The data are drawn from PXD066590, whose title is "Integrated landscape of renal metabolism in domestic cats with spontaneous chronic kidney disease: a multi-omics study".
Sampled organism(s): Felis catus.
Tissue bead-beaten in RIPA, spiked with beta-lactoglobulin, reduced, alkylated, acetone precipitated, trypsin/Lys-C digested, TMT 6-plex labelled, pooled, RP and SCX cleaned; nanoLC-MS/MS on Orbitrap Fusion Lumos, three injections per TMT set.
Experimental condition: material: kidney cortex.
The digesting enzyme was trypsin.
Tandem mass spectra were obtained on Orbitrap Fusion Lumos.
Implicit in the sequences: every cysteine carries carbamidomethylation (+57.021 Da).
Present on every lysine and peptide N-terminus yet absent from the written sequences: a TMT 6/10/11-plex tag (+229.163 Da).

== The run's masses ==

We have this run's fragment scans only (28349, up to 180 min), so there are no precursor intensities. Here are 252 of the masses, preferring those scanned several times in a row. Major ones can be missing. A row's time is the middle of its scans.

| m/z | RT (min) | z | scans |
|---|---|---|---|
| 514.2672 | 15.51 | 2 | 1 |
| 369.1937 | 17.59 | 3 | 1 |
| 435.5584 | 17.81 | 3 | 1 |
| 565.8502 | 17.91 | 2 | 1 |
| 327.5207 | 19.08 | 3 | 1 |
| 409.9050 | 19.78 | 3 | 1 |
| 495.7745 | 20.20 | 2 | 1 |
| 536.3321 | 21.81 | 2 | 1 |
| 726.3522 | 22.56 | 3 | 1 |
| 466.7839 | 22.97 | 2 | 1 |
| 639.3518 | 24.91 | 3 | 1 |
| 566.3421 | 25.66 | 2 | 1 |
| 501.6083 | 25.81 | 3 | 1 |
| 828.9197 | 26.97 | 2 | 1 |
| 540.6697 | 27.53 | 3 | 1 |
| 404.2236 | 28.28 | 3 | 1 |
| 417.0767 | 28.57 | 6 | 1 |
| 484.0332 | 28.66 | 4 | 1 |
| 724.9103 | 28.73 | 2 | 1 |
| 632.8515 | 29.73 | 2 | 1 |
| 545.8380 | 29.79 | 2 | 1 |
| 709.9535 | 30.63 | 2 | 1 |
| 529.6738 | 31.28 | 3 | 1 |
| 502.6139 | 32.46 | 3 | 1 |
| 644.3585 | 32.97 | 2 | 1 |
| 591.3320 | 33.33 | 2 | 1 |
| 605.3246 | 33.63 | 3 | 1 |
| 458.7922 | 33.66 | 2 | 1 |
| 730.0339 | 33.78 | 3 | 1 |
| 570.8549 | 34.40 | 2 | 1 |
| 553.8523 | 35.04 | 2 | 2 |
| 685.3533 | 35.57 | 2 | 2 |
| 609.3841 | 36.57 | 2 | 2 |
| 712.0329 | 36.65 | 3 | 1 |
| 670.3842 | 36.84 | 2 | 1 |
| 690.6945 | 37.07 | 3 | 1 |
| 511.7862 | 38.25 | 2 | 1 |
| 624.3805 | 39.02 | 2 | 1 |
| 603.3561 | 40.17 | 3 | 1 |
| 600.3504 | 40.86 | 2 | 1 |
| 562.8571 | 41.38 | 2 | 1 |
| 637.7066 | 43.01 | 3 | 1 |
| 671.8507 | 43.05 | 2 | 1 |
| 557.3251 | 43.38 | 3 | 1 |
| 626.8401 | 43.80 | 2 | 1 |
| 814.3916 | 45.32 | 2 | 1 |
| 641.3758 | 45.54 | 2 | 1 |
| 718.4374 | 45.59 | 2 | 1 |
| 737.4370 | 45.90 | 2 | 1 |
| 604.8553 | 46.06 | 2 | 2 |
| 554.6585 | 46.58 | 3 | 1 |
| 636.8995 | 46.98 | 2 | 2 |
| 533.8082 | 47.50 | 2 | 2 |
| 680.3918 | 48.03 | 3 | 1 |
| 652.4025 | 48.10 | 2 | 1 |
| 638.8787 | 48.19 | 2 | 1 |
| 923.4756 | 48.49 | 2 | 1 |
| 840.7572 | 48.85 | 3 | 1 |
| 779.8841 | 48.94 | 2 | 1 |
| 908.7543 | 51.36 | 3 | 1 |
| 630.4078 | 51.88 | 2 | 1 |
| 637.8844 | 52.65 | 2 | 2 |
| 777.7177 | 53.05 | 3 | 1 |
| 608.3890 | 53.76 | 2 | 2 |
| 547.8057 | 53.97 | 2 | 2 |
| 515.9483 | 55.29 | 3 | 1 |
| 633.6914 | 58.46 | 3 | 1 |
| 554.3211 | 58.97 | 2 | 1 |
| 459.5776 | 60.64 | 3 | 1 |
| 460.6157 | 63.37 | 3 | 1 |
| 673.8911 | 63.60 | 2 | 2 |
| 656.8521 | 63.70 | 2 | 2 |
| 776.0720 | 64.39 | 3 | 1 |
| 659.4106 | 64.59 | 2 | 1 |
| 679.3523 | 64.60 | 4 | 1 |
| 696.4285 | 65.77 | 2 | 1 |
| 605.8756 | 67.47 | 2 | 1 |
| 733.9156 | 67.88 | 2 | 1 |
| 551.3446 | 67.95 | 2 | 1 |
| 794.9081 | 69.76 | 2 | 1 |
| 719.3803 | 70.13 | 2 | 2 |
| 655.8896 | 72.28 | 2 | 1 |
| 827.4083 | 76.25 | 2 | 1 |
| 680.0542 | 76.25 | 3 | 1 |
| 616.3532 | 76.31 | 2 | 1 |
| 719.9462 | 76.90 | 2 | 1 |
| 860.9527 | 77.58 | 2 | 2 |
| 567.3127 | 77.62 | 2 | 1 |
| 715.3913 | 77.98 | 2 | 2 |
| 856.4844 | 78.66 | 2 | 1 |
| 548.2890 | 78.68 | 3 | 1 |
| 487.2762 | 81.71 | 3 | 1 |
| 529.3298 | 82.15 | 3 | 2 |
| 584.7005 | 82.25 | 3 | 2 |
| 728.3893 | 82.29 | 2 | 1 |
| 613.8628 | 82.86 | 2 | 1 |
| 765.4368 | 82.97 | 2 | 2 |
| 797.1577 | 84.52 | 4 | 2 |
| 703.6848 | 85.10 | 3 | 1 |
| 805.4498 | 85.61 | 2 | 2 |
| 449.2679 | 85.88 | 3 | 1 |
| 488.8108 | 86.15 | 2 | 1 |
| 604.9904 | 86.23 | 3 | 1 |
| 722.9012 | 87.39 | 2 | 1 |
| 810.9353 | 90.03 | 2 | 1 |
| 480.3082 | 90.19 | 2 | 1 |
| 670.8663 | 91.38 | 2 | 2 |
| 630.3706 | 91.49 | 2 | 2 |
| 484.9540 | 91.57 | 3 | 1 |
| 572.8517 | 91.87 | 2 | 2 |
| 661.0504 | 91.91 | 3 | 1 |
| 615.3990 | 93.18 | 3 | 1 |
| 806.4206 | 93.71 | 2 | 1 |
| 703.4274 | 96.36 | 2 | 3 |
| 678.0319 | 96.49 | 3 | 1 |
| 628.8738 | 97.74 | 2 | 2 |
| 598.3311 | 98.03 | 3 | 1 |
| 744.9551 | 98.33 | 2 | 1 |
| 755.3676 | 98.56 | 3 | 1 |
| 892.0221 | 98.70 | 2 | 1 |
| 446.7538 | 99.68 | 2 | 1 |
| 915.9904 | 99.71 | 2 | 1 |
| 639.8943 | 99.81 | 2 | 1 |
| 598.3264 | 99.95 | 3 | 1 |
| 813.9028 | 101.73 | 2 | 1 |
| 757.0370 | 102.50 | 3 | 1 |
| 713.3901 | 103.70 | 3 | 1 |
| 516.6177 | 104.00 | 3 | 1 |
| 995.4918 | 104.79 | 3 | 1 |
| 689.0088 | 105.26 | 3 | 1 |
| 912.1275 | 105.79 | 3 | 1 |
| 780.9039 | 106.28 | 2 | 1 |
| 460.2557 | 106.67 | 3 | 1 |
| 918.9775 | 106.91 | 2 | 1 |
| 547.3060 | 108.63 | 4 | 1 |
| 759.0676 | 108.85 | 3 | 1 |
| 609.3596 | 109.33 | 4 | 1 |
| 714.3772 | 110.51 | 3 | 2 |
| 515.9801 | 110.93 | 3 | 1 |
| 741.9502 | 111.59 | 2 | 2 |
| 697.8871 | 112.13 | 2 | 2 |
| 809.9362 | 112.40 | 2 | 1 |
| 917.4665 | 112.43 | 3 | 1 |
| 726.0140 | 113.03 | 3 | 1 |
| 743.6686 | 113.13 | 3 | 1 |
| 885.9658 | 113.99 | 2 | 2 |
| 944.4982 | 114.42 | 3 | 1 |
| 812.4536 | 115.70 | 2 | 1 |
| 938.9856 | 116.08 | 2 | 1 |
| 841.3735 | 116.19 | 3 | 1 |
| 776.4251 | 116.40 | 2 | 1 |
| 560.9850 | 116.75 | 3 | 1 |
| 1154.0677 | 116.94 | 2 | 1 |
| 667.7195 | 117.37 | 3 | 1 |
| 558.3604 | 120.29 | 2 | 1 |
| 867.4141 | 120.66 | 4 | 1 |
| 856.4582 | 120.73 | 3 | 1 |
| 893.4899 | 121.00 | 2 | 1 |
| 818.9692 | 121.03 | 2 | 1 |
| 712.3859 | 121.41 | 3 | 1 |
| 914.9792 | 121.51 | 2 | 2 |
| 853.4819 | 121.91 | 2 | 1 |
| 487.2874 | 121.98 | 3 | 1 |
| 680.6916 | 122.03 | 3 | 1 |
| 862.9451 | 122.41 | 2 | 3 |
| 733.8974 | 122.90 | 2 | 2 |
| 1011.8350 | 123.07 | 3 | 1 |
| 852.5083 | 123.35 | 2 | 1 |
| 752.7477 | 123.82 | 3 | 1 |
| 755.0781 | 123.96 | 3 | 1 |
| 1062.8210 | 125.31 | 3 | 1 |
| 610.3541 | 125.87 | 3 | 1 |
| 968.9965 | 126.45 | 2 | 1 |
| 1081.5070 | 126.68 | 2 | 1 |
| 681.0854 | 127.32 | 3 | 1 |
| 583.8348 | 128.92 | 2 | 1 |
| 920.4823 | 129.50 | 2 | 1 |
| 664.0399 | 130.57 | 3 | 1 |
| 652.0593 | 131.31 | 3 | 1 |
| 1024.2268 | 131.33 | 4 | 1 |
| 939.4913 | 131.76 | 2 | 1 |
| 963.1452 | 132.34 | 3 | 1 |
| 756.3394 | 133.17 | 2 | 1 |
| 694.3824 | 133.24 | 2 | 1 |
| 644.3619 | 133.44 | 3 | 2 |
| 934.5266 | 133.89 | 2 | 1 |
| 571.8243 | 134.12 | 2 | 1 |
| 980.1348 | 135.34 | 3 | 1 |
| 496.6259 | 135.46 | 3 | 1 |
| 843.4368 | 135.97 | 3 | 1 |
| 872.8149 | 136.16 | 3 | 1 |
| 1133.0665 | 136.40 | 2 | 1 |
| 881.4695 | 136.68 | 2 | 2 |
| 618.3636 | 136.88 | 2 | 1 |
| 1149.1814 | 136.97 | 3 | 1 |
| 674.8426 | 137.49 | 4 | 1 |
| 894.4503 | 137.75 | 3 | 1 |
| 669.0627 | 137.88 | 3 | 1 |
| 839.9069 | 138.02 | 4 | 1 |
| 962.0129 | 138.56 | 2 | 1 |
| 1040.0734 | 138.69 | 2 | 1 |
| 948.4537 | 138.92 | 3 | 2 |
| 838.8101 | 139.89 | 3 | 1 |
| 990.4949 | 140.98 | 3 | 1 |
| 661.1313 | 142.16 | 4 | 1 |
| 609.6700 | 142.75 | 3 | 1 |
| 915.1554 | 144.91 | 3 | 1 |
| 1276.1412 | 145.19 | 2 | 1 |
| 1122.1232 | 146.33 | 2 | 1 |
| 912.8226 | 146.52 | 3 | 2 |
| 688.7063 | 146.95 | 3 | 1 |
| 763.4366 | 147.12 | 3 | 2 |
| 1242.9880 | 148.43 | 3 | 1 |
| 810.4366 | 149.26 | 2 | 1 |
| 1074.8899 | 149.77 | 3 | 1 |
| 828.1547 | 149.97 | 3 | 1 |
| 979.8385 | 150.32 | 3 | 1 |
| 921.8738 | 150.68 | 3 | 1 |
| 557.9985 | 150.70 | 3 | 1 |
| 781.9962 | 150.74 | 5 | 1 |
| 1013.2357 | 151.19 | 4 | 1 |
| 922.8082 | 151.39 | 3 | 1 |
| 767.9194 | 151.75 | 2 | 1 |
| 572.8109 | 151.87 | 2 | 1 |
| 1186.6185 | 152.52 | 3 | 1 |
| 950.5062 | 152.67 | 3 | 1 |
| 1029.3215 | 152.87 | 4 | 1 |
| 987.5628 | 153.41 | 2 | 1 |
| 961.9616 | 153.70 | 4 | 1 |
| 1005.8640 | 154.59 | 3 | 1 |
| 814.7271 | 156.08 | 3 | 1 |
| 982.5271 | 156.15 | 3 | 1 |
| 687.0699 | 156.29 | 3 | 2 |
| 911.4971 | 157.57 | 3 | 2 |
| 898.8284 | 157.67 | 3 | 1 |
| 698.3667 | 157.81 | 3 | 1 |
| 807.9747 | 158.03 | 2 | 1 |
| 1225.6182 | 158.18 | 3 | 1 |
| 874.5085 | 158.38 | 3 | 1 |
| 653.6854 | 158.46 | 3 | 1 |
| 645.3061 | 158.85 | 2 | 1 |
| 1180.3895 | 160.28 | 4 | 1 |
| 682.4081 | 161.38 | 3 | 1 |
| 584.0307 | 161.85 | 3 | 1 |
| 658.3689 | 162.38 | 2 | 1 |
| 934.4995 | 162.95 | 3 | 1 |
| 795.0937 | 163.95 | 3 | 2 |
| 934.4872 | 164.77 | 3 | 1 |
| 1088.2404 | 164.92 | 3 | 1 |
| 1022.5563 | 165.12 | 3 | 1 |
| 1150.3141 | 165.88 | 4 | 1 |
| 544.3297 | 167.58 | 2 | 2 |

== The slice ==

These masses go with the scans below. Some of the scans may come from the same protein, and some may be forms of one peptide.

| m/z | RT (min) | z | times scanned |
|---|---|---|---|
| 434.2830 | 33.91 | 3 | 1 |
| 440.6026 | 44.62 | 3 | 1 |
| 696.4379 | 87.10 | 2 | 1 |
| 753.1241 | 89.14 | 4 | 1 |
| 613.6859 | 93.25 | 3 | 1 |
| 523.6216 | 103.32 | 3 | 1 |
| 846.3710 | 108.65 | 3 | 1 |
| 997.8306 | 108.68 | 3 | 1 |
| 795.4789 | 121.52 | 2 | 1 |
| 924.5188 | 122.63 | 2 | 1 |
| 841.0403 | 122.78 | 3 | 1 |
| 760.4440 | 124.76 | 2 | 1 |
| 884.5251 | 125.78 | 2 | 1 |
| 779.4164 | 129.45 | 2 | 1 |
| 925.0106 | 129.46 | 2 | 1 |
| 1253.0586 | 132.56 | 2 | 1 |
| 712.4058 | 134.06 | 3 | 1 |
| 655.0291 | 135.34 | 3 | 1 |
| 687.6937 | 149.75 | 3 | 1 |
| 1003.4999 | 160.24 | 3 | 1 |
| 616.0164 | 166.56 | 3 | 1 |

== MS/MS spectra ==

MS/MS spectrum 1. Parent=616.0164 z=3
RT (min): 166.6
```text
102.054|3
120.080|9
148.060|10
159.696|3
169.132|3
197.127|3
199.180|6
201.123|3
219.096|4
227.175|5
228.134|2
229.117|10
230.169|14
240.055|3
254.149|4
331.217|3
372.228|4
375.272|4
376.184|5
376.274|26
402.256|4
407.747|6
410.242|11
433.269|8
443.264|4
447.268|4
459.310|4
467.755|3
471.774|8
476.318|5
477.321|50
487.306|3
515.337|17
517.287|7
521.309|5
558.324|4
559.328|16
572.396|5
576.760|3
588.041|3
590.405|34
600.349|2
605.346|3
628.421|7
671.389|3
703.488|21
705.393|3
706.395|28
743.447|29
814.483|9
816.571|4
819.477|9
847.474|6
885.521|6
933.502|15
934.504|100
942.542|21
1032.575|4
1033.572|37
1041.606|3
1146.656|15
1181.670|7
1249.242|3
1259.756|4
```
Likeliest peptide: TALLDAAGVASLLTTAE
Conf.: confident
From: 60 kDa heat shock protein, mitochondrial (A0ABI7YC12)
Assignments: [(102.054, "immonium E"), (148.060, "y1"), (219.096, "y2"), (230.169, "cleaved tag"), (331.217, "b1"), (402.256, "b2"), (515.337, "b3"), (628.421, "b4"), (743.447, "b5"), (814.483, "b6"), (885.521, "b7"), (942.542, "b8"), (1041.606, "b9"), (1181.670, "b11-H2O")]

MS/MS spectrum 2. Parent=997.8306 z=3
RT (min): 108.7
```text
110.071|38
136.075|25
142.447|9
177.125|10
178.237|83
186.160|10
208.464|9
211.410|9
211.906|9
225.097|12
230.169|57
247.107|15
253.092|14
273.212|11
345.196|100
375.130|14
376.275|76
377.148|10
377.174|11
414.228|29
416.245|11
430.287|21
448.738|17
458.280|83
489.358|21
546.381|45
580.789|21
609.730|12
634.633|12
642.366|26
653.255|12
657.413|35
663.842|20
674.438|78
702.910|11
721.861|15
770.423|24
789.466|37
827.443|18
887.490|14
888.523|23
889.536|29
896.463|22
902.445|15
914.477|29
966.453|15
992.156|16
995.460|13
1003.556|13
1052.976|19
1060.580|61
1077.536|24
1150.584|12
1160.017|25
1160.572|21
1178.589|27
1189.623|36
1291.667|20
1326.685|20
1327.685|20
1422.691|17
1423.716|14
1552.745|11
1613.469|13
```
Likeliest peptide: DLPSQGSYTLMQDHEGDVDQGLK
Conf.: confident
From: Microtubule-associated protein (MAPT, A0ABI7XER1)
Assignments: [(110.071, "immonium H"), (136.075, "immonium Y"), (225.097, "int. DH-CO"), (230.169, "cleaved tag"), (253.092, "int. DH"), (345.196, "b1"), (375.130, "int. MQD"), (376.275, "y1"), (430.287, "a2"), (458.280, "b2"), (489.358, "y2"), (546.381, "y3"), (642.366, "b4"), (657.413, "y4-NH3"), (663.842, "y10++"), (674.438, "y4"), (770.423, "b5"), (789.466, "y5"), (827.443, "b6"), (888.523, "y6"), (896.463, "b7-H2O"), (914.477, "b7"), (966.453, "b15++"), (992.156, "precursor-NH3+++"), (1003.556, "y7"), (1060.580, "y8"), (1077.536, "b8"), (1150.584, "a9"), (1160.572, "b9-H2O"), (1178.589, "b9"), (1189.623, "y9"), (1291.667, "b10"), (1326.685, "y10"), (1327.685, "y10 isotope"), (1552.745, "y12-NH3")]

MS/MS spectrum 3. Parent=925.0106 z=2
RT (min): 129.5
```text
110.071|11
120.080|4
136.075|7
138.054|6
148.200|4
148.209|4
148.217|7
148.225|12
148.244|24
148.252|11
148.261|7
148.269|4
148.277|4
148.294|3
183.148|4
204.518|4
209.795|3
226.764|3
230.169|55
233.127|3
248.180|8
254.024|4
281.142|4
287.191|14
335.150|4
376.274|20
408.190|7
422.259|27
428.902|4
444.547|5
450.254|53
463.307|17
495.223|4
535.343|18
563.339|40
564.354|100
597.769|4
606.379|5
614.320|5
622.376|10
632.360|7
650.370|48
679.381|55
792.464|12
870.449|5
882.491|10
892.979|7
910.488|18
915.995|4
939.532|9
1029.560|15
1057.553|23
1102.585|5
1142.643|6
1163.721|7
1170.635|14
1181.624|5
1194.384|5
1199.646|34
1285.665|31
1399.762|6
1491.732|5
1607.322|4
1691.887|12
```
Likeliest peptide: GYISPYFIN[+0.9840]TSK
Conf.: confident
From: 60 kDa heat shock protein, mitochondrial (A0ABI7YC12)
Assignments: [(120.080, "immonium F"), (136.075, "immonium Y"), (230.169, "cleaved tag"), (287.191, "b1"), (376.274, "y1"), (408.190, "int. PYF"), (422.259, "a2"), (450.254, "b2"), (463.307, "y2"), (495.223, "int. SPYF"), (535.343, "a3"), (563.339, "b3"), (564.354, "y3"), (622.376, "a4"), (632.360, "b4-H2O"), (650.370, "b4"), (679.381, "y4"), (792.464, "y5"), (882.491, "a6"), (910.488, "b6"), (915.995, "precursor-H2O++"), (939.532, "y6"), (1029.560, "a7"), (1057.553, "b7"), (1102.585, "y7"), (1142.643, "a8"), (1170.635, "b8"), (1199.646, "y8"), (1285.665, "b9"), (1399.762, "y10")]

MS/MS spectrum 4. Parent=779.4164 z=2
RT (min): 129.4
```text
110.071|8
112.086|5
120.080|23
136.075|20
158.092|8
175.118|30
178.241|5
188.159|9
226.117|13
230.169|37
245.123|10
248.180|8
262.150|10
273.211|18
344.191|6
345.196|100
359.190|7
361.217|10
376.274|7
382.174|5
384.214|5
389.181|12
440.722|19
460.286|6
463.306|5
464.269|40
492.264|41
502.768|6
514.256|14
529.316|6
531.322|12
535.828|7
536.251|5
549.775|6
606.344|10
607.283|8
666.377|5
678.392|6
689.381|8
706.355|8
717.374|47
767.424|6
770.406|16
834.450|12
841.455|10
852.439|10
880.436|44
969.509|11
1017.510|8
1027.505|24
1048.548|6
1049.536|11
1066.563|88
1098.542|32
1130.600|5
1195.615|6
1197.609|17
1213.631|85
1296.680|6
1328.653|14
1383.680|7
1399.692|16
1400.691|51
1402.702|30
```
Likeliest peptide: DFPQYFAVVSR
Conf.: confident
From: Ankyrin 3 (ANK3, A0ABI7YVL6)
Assignments: [(112.086, "immonium R-NH3"), (120.080, "immonium F"), (136.075, "immonium Y"), (158.092, "y1-NH3"), (175.118, "y1"), (226.117, "int. PQ"), (230.169, "cleaved tag"), (245.123, "y2-NH3"), (262.150, "y2"), (344.191, "y3-NH3"), (345.196, "b1"), (361.217, "y3"), (382.174, "int. YFA"), (389.181, "int. PQY"), (460.286, "y4"), (464.269, "a2"), (492.264, "b2"), (531.322, "y5"), (536.251, "int. FPQY"), (607.283, "int. PQYFA"), (678.392, "y6"), (689.381, "a4"), (706.355, "int. PQYFAV"), (717.374, "b4"), (770.406, "precursor-H2O++"), (841.455, "y7"), (852.439, "a5"), (880.436, "b5"), (969.509, "y8"), (1027.505, "b6"), (1048.548, "y9-H2O"), (1049.536, "y9-NH3"), (1066.563, "y9"), (1098.542, "b7"), (1195.615, "y10-H2O"), (1197.609, "b8"), (1213.631, "y10"), (1296.680, "b9")]

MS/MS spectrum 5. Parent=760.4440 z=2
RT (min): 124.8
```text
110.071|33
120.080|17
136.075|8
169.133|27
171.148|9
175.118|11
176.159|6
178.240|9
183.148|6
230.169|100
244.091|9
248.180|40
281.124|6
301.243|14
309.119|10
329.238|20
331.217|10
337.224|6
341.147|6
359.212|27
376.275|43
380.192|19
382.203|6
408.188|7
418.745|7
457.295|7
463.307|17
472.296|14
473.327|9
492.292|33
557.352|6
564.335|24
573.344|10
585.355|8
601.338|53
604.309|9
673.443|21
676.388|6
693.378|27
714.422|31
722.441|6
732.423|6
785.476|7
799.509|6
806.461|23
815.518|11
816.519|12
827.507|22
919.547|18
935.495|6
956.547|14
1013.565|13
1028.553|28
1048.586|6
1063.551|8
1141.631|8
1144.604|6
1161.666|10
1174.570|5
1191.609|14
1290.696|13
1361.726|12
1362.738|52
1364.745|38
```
Likeliest peptide: ELEIIEGMK
Conf.: confident
From: 60 kDa heat shock protein, mitochondrial (A0ABI7YC12)
Assignments: [(230.169, "cleaved tag"), (331.217, "a1"), (359.212, "b1"), (376.275, "y1"), (472.296, "b2"), (564.335, "y3"), (573.344, "a3"), (601.338, "b3"), (693.378, "y4"), (714.422, "b4"), (799.509, "a5"), (806.461, "y5"), (827.507, "b5"), (919.547, "y6"), (956.547, "b6"), (1013.565, "b7"), (1048.586, "y7"), (1144.604, "b8"), (1161.666, "y8")]

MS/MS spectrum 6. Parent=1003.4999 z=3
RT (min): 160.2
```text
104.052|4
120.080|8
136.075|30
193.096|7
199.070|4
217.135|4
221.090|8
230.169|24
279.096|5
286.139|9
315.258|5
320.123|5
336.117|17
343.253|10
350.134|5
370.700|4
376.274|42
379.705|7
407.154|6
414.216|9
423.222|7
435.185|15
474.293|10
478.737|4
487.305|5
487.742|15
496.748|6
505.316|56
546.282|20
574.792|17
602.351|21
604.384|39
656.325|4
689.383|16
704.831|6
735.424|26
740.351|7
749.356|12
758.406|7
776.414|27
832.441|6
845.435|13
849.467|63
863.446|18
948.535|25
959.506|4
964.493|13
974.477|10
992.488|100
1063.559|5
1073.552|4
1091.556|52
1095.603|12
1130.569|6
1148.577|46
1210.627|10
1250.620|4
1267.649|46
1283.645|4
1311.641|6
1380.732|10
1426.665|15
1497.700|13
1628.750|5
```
Likeliest peptide: IMQSSSEVGYDAMLGDFVNMVEK
Conf.: confident
From: 60 kDa heat shock protein, mitochondrial (A0ABI7YC12)
Assignments: [(104.052, "immonium M"), (120.080, "immonium F"), (136.075, "immonium Y"), (193.096, "int. GY-CO"), (221.090, "int. GY"), (230.169, "cleaved tag"), (279.096, "int. YD"), (286.139, "int. EVG"), (315.258, "a1"), (320.123, "int. GDF"), (336.117, "int. GYD"), (343.253, "b1"), (350.134, "int. YDA"), (376.274, "y1"), (407.154, "int. GYDA"), (435.185, "int. VGYD"), (474.293, "b2"), (487.305, "y2-H2O"), (505.316, "y2"), (602.351, "b3"), (604.384, "y3"), (689.383, "b4"), (735.424, "y4"), (758.406, "b5-H2O"), (776.414, "b5"), (832.441, "y5-NH3"), (845.435, "b6-H2O"), (849.467, "y5"), (863.446, "b6"), (948.535, "y6"), (964.493, "a7"), (974.477, "b7-H2O"), (992.488, "b7"), (1063.559, "a8"), (1073.552, "b8-H2O"), (1091.556, "b8"), (1095.603, "y7"), (1130.569, "b9-H2O"), (1148.577, "b9"), (1210.627, "y8"), (1250.620, "y9-NH3"), (1267.649, "y9"), (1283.645, "a10"), (1311.641, "b10"), (1380.732, "y10"), (1426.665, "b11"), (1497.700, "b12"), (1628.750, "b13")]

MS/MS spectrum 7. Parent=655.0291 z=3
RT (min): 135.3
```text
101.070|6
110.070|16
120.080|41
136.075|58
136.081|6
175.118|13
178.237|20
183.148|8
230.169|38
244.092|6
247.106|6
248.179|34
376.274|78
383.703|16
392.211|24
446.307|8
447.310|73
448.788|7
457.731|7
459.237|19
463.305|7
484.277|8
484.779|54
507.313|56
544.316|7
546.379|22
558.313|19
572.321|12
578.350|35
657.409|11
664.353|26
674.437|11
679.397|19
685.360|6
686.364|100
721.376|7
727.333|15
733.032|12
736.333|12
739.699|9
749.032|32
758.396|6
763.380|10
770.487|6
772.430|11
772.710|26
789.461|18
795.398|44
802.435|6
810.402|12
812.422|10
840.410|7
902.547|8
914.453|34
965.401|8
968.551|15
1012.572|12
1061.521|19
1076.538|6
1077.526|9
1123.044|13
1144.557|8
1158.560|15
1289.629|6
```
Likeliest peptide: NDLNPMFLDQVAK
Conf.: confident
From: Phospholipase A2 activating protein (PLAA, A0ABI7YV21)
Assignments: [(101.070, "immonium Q"), (120.080, "immonium F"), (230.169, "cleaved tag"), (376.274, "y1"), (447.310, "y2"), (459.237, "b2"), (546.379, "y3"), (572.321, "b3"), (657.409, "y4-NH3"), (674.437, "y4"), (686.364, "b4"), (772.430, "y5-NH3"), (789.461, "y5"), (902.547, "y6"), (914.453, "b6"), (1061.521, "b7"), (1289.629, "b9")]

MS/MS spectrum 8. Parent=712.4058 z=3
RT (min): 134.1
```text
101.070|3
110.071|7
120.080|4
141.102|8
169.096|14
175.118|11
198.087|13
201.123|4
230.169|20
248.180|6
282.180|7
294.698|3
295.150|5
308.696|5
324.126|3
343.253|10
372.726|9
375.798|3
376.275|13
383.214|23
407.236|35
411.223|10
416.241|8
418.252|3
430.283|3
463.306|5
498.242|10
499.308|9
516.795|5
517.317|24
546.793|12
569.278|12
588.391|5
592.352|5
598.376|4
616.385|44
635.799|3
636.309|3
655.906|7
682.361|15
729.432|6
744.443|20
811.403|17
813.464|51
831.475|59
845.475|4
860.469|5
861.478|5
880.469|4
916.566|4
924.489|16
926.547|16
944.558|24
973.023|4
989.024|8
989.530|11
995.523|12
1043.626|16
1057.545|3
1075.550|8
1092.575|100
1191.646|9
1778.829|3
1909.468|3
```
Likeliest peptide: ISSVQSIVPALEIAN[+0.9840]AHR
Conf.: confident
From: 60 kDa heat shock protein, mitochondrial (A0ABI7YC12)
Assignments: [(101.070, "immonium Q"), (110.071, "immonium H"), (141.102, "int. PA-CO"), (169.096, "int. PA"), (175.118, "y1"), (201.123, "int. SI"), (230.169, "cleaved tag"), (282.180, "int. PAL"), (295.150, "y2-NH3"), (343.253, "b1"), (383.214, "y3"), (411.223, "int. PALE"), (430.283, "b2"), (498.242, "y4"), (499.308, "b3-H2O"), (517.317, "b3"), (546.793, "y10++"), (569.278, "y5"), (588.391, "a4"), (598.376, "b4-H2O"), (616.385, "b4"), (682.361, "y6"), (744.443, "b5"), (811.403, "y7"), (813.464, "b6-H2O"), (831.475, "b6"), (916.566, "a7"), (924.489, "y8"), (926.547, "b7-H2O"), (944.558, "b7"), (995.523, "y9"), (1043.626, "b8"), (1075.550, "y10-NH3"), (1092.575, "y10"), (1191.646, "y11")]

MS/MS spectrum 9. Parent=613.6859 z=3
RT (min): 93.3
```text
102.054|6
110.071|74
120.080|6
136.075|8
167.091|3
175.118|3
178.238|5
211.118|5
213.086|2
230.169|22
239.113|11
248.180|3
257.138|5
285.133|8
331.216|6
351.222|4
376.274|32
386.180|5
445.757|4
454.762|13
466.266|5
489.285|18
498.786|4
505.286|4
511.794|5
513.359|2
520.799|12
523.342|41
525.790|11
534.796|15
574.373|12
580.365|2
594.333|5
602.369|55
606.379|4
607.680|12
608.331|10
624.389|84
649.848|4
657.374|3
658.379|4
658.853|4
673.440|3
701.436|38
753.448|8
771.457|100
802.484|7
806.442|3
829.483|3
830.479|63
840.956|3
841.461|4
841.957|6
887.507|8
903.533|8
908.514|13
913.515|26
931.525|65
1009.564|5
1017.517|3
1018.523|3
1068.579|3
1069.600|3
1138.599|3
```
Likeliest peptide: TTGIVETHFTFK
Conf.: confident
From: Guanine nucleotide-binding protein G(i) subunit alpha-2 (GNAI2, A0ABI8ARD0)
Assignments: [(102.054, "immonium E"), (110.071, "immonium H"), (120.080, "immonium F"), (211.118, "int. TH-CO"), (230.169, "cleaved tag"), (239.113, "int. TH"), (257.138, "int. HF-CO"), (285.133, "int. HF"), (331.216, "b1"), (376.274, "y1"), (386.180, "int. THF"), (445.757, "y5-H2O++"), (454.762, "y5++"), (489.285, "b3"), (505.286, "y6++"), (523.342, "y2"), (525.790, "b8-H2O++"), (534.796, "b8++"), (574.373, "a4"), (602.369, "b4"), (606.379, "y3-H2O"), (607.680, "precursor-H2O+++"), (608.331, "b9++"), (624.389, "y3"), (649.848, "b10-H2O++"), (658.853, "b10++"), (673.440, "a5"), (701.436, "b5"), (753.448, "y4-H2O"), (771.457, "y4"), (802.484, "a6"), (830.479, "b6"), (903.533, "a7"), (908.514, "y5"), (913.515, "b7-H2O"), (931.525, "b7"), (1009.564, "y6"), (1068.579, "b8"), (1138.599, "y7")]

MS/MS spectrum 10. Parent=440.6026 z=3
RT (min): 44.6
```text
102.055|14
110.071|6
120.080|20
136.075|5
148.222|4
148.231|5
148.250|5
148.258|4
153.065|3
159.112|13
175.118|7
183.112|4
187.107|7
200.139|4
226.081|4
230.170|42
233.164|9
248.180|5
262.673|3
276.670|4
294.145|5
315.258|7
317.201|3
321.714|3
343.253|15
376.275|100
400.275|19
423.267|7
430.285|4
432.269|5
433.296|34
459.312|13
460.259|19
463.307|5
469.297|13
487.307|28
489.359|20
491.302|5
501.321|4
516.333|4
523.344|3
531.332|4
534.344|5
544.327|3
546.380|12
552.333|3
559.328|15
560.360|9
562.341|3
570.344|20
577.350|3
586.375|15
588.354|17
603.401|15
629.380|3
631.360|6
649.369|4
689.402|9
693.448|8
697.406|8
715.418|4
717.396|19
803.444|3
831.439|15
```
Likeliest peptide: IGSTENLK
Conf.: confident
From: Microtubule-associated protein (MAPT, A0ABI7XER1)
Assignments: [(102.055, "immonium E"), (230.170, "cleaved tag"), (315.258, "a1"), (343.253, "b1"), (376.275, "y1"), (400.275, "b2"), (459.312, "a3"), (469.297, "b3-H2O"), (487.307, "b3"), (489.359, "y2"), (560.360, "a4"), (570.344, "b4-H2O"), (586.375, "y3-NH3"), (588.354, "b4"), (603.401, "y3"), (689.402, "a5"), (715.418, "y4-NH3"), (717.396, "b5"), (803.444, "a6"), (831.439, "b6")]

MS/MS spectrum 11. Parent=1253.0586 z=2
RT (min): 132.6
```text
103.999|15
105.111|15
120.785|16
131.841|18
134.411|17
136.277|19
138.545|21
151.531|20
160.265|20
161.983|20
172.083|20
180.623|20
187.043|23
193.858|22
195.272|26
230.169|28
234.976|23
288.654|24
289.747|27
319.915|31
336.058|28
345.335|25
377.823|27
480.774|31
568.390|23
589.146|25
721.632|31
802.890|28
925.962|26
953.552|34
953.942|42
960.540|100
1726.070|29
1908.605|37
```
Likeliest peptide: EEKDPGMGGMGGMGGGMGGGMF
Conf.: possible
From: 60 kDa heat shock protein, mitochondrial (A0ABI7YC12), if the peptide is right
Assignments: [(230.169, "cleaved tag"), (802.890, "b12++"), (953.942, "b16++"), (960.540, "b4")]

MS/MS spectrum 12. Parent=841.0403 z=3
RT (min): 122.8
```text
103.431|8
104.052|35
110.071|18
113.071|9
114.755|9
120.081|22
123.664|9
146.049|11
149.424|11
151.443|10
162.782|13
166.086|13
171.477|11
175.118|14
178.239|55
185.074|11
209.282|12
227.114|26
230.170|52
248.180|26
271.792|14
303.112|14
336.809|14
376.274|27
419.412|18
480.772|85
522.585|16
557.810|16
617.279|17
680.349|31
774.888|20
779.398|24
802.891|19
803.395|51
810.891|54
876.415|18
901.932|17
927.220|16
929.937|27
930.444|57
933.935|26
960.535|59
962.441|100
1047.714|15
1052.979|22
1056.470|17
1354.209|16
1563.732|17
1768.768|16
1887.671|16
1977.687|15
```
Likeliest peptide: EEKDPGMGGM[+15.9949]GGMGGGMGGGMF
Conf.: possible
Could also be: EEKDPGMGGMGGM[+15.9949]GGGMGGGMF (unlikely); EEKDPGMGGMGGMGGGM[+15.9949]GGGMF (unlikely); EEKDPGM[+15.9949]GGMGGMGGGMGGGMF (unlikely)
These differ only in where the modification sits.
From: 60 kDa heat shock protein, mitochondrial (A0ABI7YC12)
Assignments (first sequence): [(104.052, "immonium M"), (120.081, "immonium F"), (166.086, "y1"), (230.170, "cleaved tag"), (303.112, "int. GMGG"), (480.772, "b4++"), (557.810, "b6++"), (680.349, "b9++"), (810.891, "b12++"), (876.415, "b13++"), (960.535, "b4"), (1563.732, "b11")]

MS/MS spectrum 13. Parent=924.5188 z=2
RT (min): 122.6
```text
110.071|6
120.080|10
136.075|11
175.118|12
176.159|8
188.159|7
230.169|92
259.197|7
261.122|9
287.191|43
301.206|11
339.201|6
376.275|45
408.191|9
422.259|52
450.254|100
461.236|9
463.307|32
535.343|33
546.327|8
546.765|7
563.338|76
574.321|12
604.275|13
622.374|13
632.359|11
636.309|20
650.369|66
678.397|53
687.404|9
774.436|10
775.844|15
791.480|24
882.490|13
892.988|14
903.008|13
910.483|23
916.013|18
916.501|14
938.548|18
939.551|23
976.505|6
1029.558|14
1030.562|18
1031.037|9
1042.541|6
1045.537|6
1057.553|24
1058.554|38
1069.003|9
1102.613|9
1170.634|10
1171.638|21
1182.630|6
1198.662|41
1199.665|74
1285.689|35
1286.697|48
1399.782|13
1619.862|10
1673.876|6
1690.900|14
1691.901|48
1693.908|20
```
Against scan 3, the neutral mass is about 0.98 Da lighter. Shared peaks include scan 3's b2, b3, b4, b6, b7, b8, y1 and y2. Moved by the same mass: scan 3's y4 to 678.397, y5 to 791.480, y6 to 938.548, y8 to 1198.662.
Likeliest peptide: GYISPYFINTSK
Conf.: confident
From: 60 kDa heat shock protein, mitochondrial (A0ABI7YC12)
Assignments: [(120.080, "immonium F"), (136.075, "immonium Y"), (230.169, "cleaved tag"), (259.197, "a1"), (261.122, "int. PY"), (287.191, "b1"), (376.275, "y1"), (408.191, "int. PYF"), (422.259, "a2"), (450.254, "b2"), (461.236, "int. YISP"), (463.307, "y2"), (535.343, "a3"), (563.338, "b3"), (622.374, "a4"), (632.359, "b4-H2O"), (650.369, "b4"), (678.397, "y4"), (791.480, "y5"), (882.490, "a6"), (910.483, "b6"), (938.548, "y6"), (1029.558, "a7"), (1030.562, "a7 isotope"), (1057.553, "b7"), (1170.634, "b8"), (1198.662, "y8"), (1285.689, "y9"), (1286.697, "y9 isotope")]

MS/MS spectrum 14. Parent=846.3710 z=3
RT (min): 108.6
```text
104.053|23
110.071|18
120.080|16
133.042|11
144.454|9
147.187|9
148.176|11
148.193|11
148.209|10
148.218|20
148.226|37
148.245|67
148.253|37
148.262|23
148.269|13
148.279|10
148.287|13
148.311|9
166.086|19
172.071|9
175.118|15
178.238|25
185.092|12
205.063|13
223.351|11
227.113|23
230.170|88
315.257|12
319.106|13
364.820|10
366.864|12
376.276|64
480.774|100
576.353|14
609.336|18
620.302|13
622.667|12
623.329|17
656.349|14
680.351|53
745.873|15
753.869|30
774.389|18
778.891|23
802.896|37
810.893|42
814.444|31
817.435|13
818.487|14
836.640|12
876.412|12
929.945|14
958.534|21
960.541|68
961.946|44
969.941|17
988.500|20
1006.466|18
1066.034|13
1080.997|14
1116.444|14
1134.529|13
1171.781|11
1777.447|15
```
Likeliest peptide: EEKDPGMGGMGGM[+15.9949]GGGMGGGM[+15.9949]F
Conf.: unlikely
Could also be: EEKDPGMGGMGGM[+15.9949]GGGM[+15.9949]GGGMF (unlikely); EEKDPGMGGM[+15.9949]GGMGGGMGGGM[+15.9949]F (unlikely); EEKDPGMGGM[+15.9949]GGMGGGM[+15.9949]GGGMF (unlikely)
These differ only in where the modification sits.
From: 60 kDa heat shock protein, mitochondrial (A0ABI7YC12)
Assignments (first sequence): [(104.053, "immonium M"), (120.080, "immonium F"), (166.086, "y1"), (172.071, "int. GGG"), (230.170, "cleaved tag"), (319.106, "int. GGM[+15.9949]G"), (480.774, "b4++"), (623.329, "b7++"), (680.351, "b9++"), (745.873, "b10++"), (774.389, "b11++"), (802.896, "b12++"), (876.412, "b13++"), (960.541, "b4"), (961.946, "b16++")]

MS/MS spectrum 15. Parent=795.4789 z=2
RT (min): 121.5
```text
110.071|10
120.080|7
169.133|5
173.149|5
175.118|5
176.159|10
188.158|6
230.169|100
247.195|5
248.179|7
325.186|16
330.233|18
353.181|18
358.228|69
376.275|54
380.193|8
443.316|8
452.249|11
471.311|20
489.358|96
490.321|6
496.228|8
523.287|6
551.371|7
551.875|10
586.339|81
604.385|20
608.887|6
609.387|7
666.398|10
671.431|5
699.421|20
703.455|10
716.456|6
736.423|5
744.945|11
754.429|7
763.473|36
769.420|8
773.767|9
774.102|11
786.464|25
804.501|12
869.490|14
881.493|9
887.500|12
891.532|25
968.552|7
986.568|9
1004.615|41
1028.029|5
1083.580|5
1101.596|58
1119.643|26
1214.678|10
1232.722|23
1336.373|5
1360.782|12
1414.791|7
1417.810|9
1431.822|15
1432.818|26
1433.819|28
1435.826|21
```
Likeliest peptide: QLGETLTELK
Conf.: unlikely
From: SRC kinase signaling inhibitor 1 (SRCIN1, A0ABI7YIY5), if the peptide is right
Assignments: [(230.169, "cleaved tag"), (330.233, "a1"), (358.228, "b1"), (376.275, "y1"), (443.316, "a2"), (471.311, "b2"), (489.358, "y2"), (1083.580, "b8-H2O"), (1101.596, "b8"), (1119.643, "y8"), (1214.678, "b9"), (1232.722, "y9")]

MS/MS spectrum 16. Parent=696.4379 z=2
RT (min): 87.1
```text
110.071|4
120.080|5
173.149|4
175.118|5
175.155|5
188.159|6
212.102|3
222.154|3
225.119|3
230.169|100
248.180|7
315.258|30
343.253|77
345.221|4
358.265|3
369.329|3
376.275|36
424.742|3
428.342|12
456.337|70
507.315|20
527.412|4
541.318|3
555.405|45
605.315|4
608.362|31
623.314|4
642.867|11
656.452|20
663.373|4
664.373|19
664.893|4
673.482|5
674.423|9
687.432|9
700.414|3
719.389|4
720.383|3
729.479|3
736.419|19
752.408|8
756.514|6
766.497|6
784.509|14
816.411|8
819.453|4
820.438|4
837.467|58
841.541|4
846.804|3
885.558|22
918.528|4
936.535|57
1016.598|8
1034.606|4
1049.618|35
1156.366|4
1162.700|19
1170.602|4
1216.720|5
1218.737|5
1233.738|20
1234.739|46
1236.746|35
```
Likeliest peptide: LIVTQTMK
Conf.: confident
From: Beta-lactoglobulin (LGB, P02754, Bos taurus), a common contaminant
Assignments: [(230.169, "cleaved tag"), (315.258, "a1"), (343.253, "b1"), (358.265, "y1-H2O"), (376.275, "y1"), (428.342, "a2"), (456.337, "b2"), (507.315, "y2"), (527.412, "a3"), (555.405, "b3"), (608.362, "y3"), (656.452, "b4"), (687.432, "precursor-H2O++"), (719.389, "y4-NH3"), (736.419, "y4"), (756.514, "a5"), (766.497, "b5-H2O"), (784.509, "b5"), (819.453, "y5-H2O"), (820.438, "y5-NH3"), (837.467, "y5"), (885.558, "b6"), (918.528, "y6-H2O"), (936.535, "y6"), (1016.598, "b7"), (1049.618, "y7")]

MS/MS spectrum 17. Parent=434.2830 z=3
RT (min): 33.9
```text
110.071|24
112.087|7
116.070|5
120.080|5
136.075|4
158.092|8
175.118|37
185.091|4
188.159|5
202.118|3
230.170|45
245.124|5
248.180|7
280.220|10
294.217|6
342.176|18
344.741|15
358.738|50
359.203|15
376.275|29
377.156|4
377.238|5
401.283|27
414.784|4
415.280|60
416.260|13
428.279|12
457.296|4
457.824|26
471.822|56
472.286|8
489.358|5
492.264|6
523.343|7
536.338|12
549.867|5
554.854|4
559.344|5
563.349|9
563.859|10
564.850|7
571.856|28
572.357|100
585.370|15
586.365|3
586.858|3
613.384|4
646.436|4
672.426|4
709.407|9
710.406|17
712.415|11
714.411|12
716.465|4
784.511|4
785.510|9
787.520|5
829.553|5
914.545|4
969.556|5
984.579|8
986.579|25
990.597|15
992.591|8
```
Likeliest peptide: KELLPSR
Conf.: confident
From: Methylcrotonoyl-CoA carboxylase 1 (MCCC1, A0ABI7YYC7)
Assignments: [(112.087, "immonium R-NH3"), (158.092, "y1-NH3"), (175.118, "y1"), (230.170, "cleaved tag"), (245.124, "y2-NH3"), (294.217, "b1++"), (342.176, "y3-NH3"), (358.738, "b2++"), (359.203, "y3"), (415.280, "b3++"), (428.279, "precursor-H2O+++"), (471.822, "b4++"), (472.286, "y4"), (554.854, "b6-H2O++"), (563.859, "b6++"), (585.370, "y5"), (714.411, "y6"), (716.465, "b2"), (829.553, "b3")]

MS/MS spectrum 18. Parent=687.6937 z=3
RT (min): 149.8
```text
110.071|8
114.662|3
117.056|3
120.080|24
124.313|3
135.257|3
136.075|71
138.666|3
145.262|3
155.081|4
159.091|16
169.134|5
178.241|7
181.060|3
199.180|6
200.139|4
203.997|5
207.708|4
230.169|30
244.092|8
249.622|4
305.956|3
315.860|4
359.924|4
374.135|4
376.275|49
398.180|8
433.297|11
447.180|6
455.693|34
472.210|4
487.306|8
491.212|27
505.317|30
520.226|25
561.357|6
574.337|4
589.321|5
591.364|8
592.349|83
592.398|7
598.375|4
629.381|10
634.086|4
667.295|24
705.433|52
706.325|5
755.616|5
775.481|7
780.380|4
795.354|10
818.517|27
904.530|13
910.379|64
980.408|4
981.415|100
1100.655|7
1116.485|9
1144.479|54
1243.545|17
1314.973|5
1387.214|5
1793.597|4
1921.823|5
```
Likeliest peptide: unknown

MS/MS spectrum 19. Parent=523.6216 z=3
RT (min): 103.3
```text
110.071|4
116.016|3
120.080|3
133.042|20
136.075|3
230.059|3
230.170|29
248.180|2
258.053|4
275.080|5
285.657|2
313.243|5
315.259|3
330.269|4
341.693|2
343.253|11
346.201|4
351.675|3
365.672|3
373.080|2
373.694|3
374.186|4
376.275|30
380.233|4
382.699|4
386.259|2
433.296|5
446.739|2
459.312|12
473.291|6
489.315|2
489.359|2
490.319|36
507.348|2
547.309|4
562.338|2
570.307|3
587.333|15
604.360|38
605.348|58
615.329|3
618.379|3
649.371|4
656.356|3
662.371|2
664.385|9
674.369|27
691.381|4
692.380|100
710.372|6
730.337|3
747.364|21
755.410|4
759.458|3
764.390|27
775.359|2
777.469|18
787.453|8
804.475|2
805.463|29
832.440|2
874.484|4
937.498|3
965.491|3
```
Likeliest peptide: LFDSICNNK
Conf.: confident
From: Guanine nucleotide-binding protein G(i) subunit alpha-2 (GNAI2, A0ABI8ARD0)
Assignments: [(120.080, "immonium F"), (133.042, "immonium C(cam)"), (230.170, "cleaved tag"), (275.080, "int. CN"), (315.259, "a1"), (343.253, "b1"), (374.186, "y4-NH3++"), (376.275, "y1"), (382.699, "y4++"), (473.291, "y2-NH3"), (490.319, "b2"), (587.333, "b3-H2O"), (604.360, "y3"), (605.348, "b3"), (664.385, "a4"), (674.369, "b4-H2O"), (692.380, "b4"), (747.364, "y4-NH3"), (764.390, "y4"), (777.469, "a5"), (787.453, "b5-H2O"), (805.463, "b5"), (937.498, "a6"), (965.491, "b6")]

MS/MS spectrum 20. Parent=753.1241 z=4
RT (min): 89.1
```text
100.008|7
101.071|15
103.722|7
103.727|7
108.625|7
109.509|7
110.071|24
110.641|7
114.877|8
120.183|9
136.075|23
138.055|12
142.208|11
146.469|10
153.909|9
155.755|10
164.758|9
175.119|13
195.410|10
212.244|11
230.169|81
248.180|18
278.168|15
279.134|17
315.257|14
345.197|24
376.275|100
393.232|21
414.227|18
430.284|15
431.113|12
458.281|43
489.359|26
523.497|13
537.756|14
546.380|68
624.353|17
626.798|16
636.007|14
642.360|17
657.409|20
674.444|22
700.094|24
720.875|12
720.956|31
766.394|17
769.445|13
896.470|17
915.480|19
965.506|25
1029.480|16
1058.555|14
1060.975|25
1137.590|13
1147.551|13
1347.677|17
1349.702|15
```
Likeliest peptide: DLPSQGSYTLM[+15.9949]QDHEGDVDQGLK with an M+2 precursor
Conf.: probable
From: Microtubule-associated protein (MAPT, A0ABI7XER1)
Assignments: [(101.071, "immonium Q"), (110.071, "immonium H"), (136.075, "immonium Y"), (230.169, "cleaved tag"), (345.197, "b1"), (376.275, "y1"), (430.284, "a2"), (458.281, "b2"), (489.359, "y2"), (546.380, "y3"), (624.353, "b4-H2O"), (642.360, "b4"), (657.409, "y4-NH3"), (674.444, "y4"), (896.470, "b7-H2O")]

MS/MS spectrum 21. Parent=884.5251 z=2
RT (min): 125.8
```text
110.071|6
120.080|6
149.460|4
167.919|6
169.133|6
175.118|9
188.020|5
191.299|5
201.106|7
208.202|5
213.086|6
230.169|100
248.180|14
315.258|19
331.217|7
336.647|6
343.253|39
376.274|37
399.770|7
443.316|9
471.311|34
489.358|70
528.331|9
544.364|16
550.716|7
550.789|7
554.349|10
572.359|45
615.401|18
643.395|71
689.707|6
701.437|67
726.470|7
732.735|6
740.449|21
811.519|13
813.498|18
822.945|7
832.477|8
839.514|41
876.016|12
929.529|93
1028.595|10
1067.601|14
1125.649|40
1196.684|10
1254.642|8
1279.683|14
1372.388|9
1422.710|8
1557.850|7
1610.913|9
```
Likeliest peptide: LQTAPVPMPDLK
Conf.: confident
From: Microtubule-associated protein (MAPT, A0ABI7XER1)
Assignments: [(213.086, "int. PD"), (230.169, "cleaved tag"), (315.258, "a1"), (343.253, "b1"), (376.274, "y1"), (443.316, "a2"), (471.311, "b2"), (489.358, "y2"), (544.364, "a3"), (554.349, "b3-H2O"), (572.359, "b3"), (615.401, "a4"), (643.395, "b4"), (701.437, "y4"), (740.449, "b5"), (811.519, "a6"), (832.477, "y5"), (839.514, "b6"), (876.016, "precursor-NH3++"), (929.529, "y6"), (1028.595, "y7"), (1067.601, "b8"), (1125.649, "y8"), (1196.684, "y9"), (1279.683, "b10")]

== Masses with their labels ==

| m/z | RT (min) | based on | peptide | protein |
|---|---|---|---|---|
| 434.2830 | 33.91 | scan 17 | KELLPSR | MCCC1 |
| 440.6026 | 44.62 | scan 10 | IGSTENLK | MAPT |
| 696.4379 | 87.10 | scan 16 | LIVTQTMK | LGB of Bos taurus, a contaminant |
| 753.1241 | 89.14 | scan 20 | DLPSQGSYTLM[+15.9949]QDHEGDVDQGLK with an M+2 precursor | MAPT |
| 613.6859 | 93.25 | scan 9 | TTGIVETHFTFK | GNAI2 |
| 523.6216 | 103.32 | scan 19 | LFDSICNNK | GNAI2 |
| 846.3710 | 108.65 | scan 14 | EEKDPGMGGMGGM[+15.9949]GGGMGGGM[+15.9949]F (site uncertain) | 60 kDa heat shock protein, mitochondrial (A0ABI7YC12) |
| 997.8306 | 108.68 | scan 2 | DLPSQGSYTLMQDHEGDVDQGLK | MAPT |
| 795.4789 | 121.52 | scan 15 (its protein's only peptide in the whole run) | QLGETLTELK (only a guess) | SRCIN1, if the peptide is right (rests on one peptide) |
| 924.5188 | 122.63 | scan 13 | GYISPYFINTSK | 60 kDa heat shock protein, mitochondrial (A0ABI7YC12) |
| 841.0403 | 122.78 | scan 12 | EEKDPGMGGM[+15.9949]GGMGGGMGGGMF (site uncertain) | 60 kDa heat shock protein, mitochondrial (A0ABI7YC12) |
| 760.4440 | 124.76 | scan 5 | ELEIIEGMK | 60 kDa heat shock protein, mitochondrial (A0ABI7YC12) |
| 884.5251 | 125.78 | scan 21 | LQTAPVPMPDLK | MAPT |
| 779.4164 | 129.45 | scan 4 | DFPQYFAVVSR | ANK3 |
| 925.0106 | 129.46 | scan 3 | GYISPYFIN[+0.9840]TSK | 60 kDa heat shock protein, mitochondrial (A0ABI7YC12) |
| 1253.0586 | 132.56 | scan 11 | EEKDPGMGGMGGMGGGMGGGMF (uncertain) | 60 kDa heat shock protein, mitochondrial (A0ABI7YC12), if the peptide is right |
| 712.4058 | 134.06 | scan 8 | ISSVQSIVPALEIAN[+0.9840]AHR | 60 kDa heat shock protein, mitochondrial (A0ABI7YC12) |
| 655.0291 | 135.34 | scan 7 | NDLNPMFLDQVAK | PLAA |
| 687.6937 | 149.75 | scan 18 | unassigned | - |
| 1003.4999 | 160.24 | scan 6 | IMQSSSEVGYDAMLGDFVNMVEK | 60 kDa heat shock protein, mitochondrial (A0ABI7YC12) |
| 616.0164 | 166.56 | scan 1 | TALLDAAGVASLLTTAE | 60 kDa heat shock protein, mitochondrial (A0ABI7YC12) |

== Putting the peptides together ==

- Scans 1, 3, 5, 6, 8, 12, 13 and 14: 6 peptides of 60 kDa heat shock protein, mitochondrial (A0ABI7YC12). These scans cover residues 200-208, 212-223, 241-258, 484-506, 517-533 and 542-563 of its 563 residues. Scan 11 may belong here too.
- Scans 2, 10, 20 and 21: 3 peptides of Microtubule-associated protein (MAPT, A0ABI7XER1). These scans cover residues 25-47, 248-259 and 265-272 of its 446 residues.
- Scans 9 and 19: 2 peptides of Guanine nucleotide-binding protein G(i) subunit alpha-2 (GNAI2, A0ABI8ARD0). These scans cover residues 263-274 and 331-339 of its 436 residues.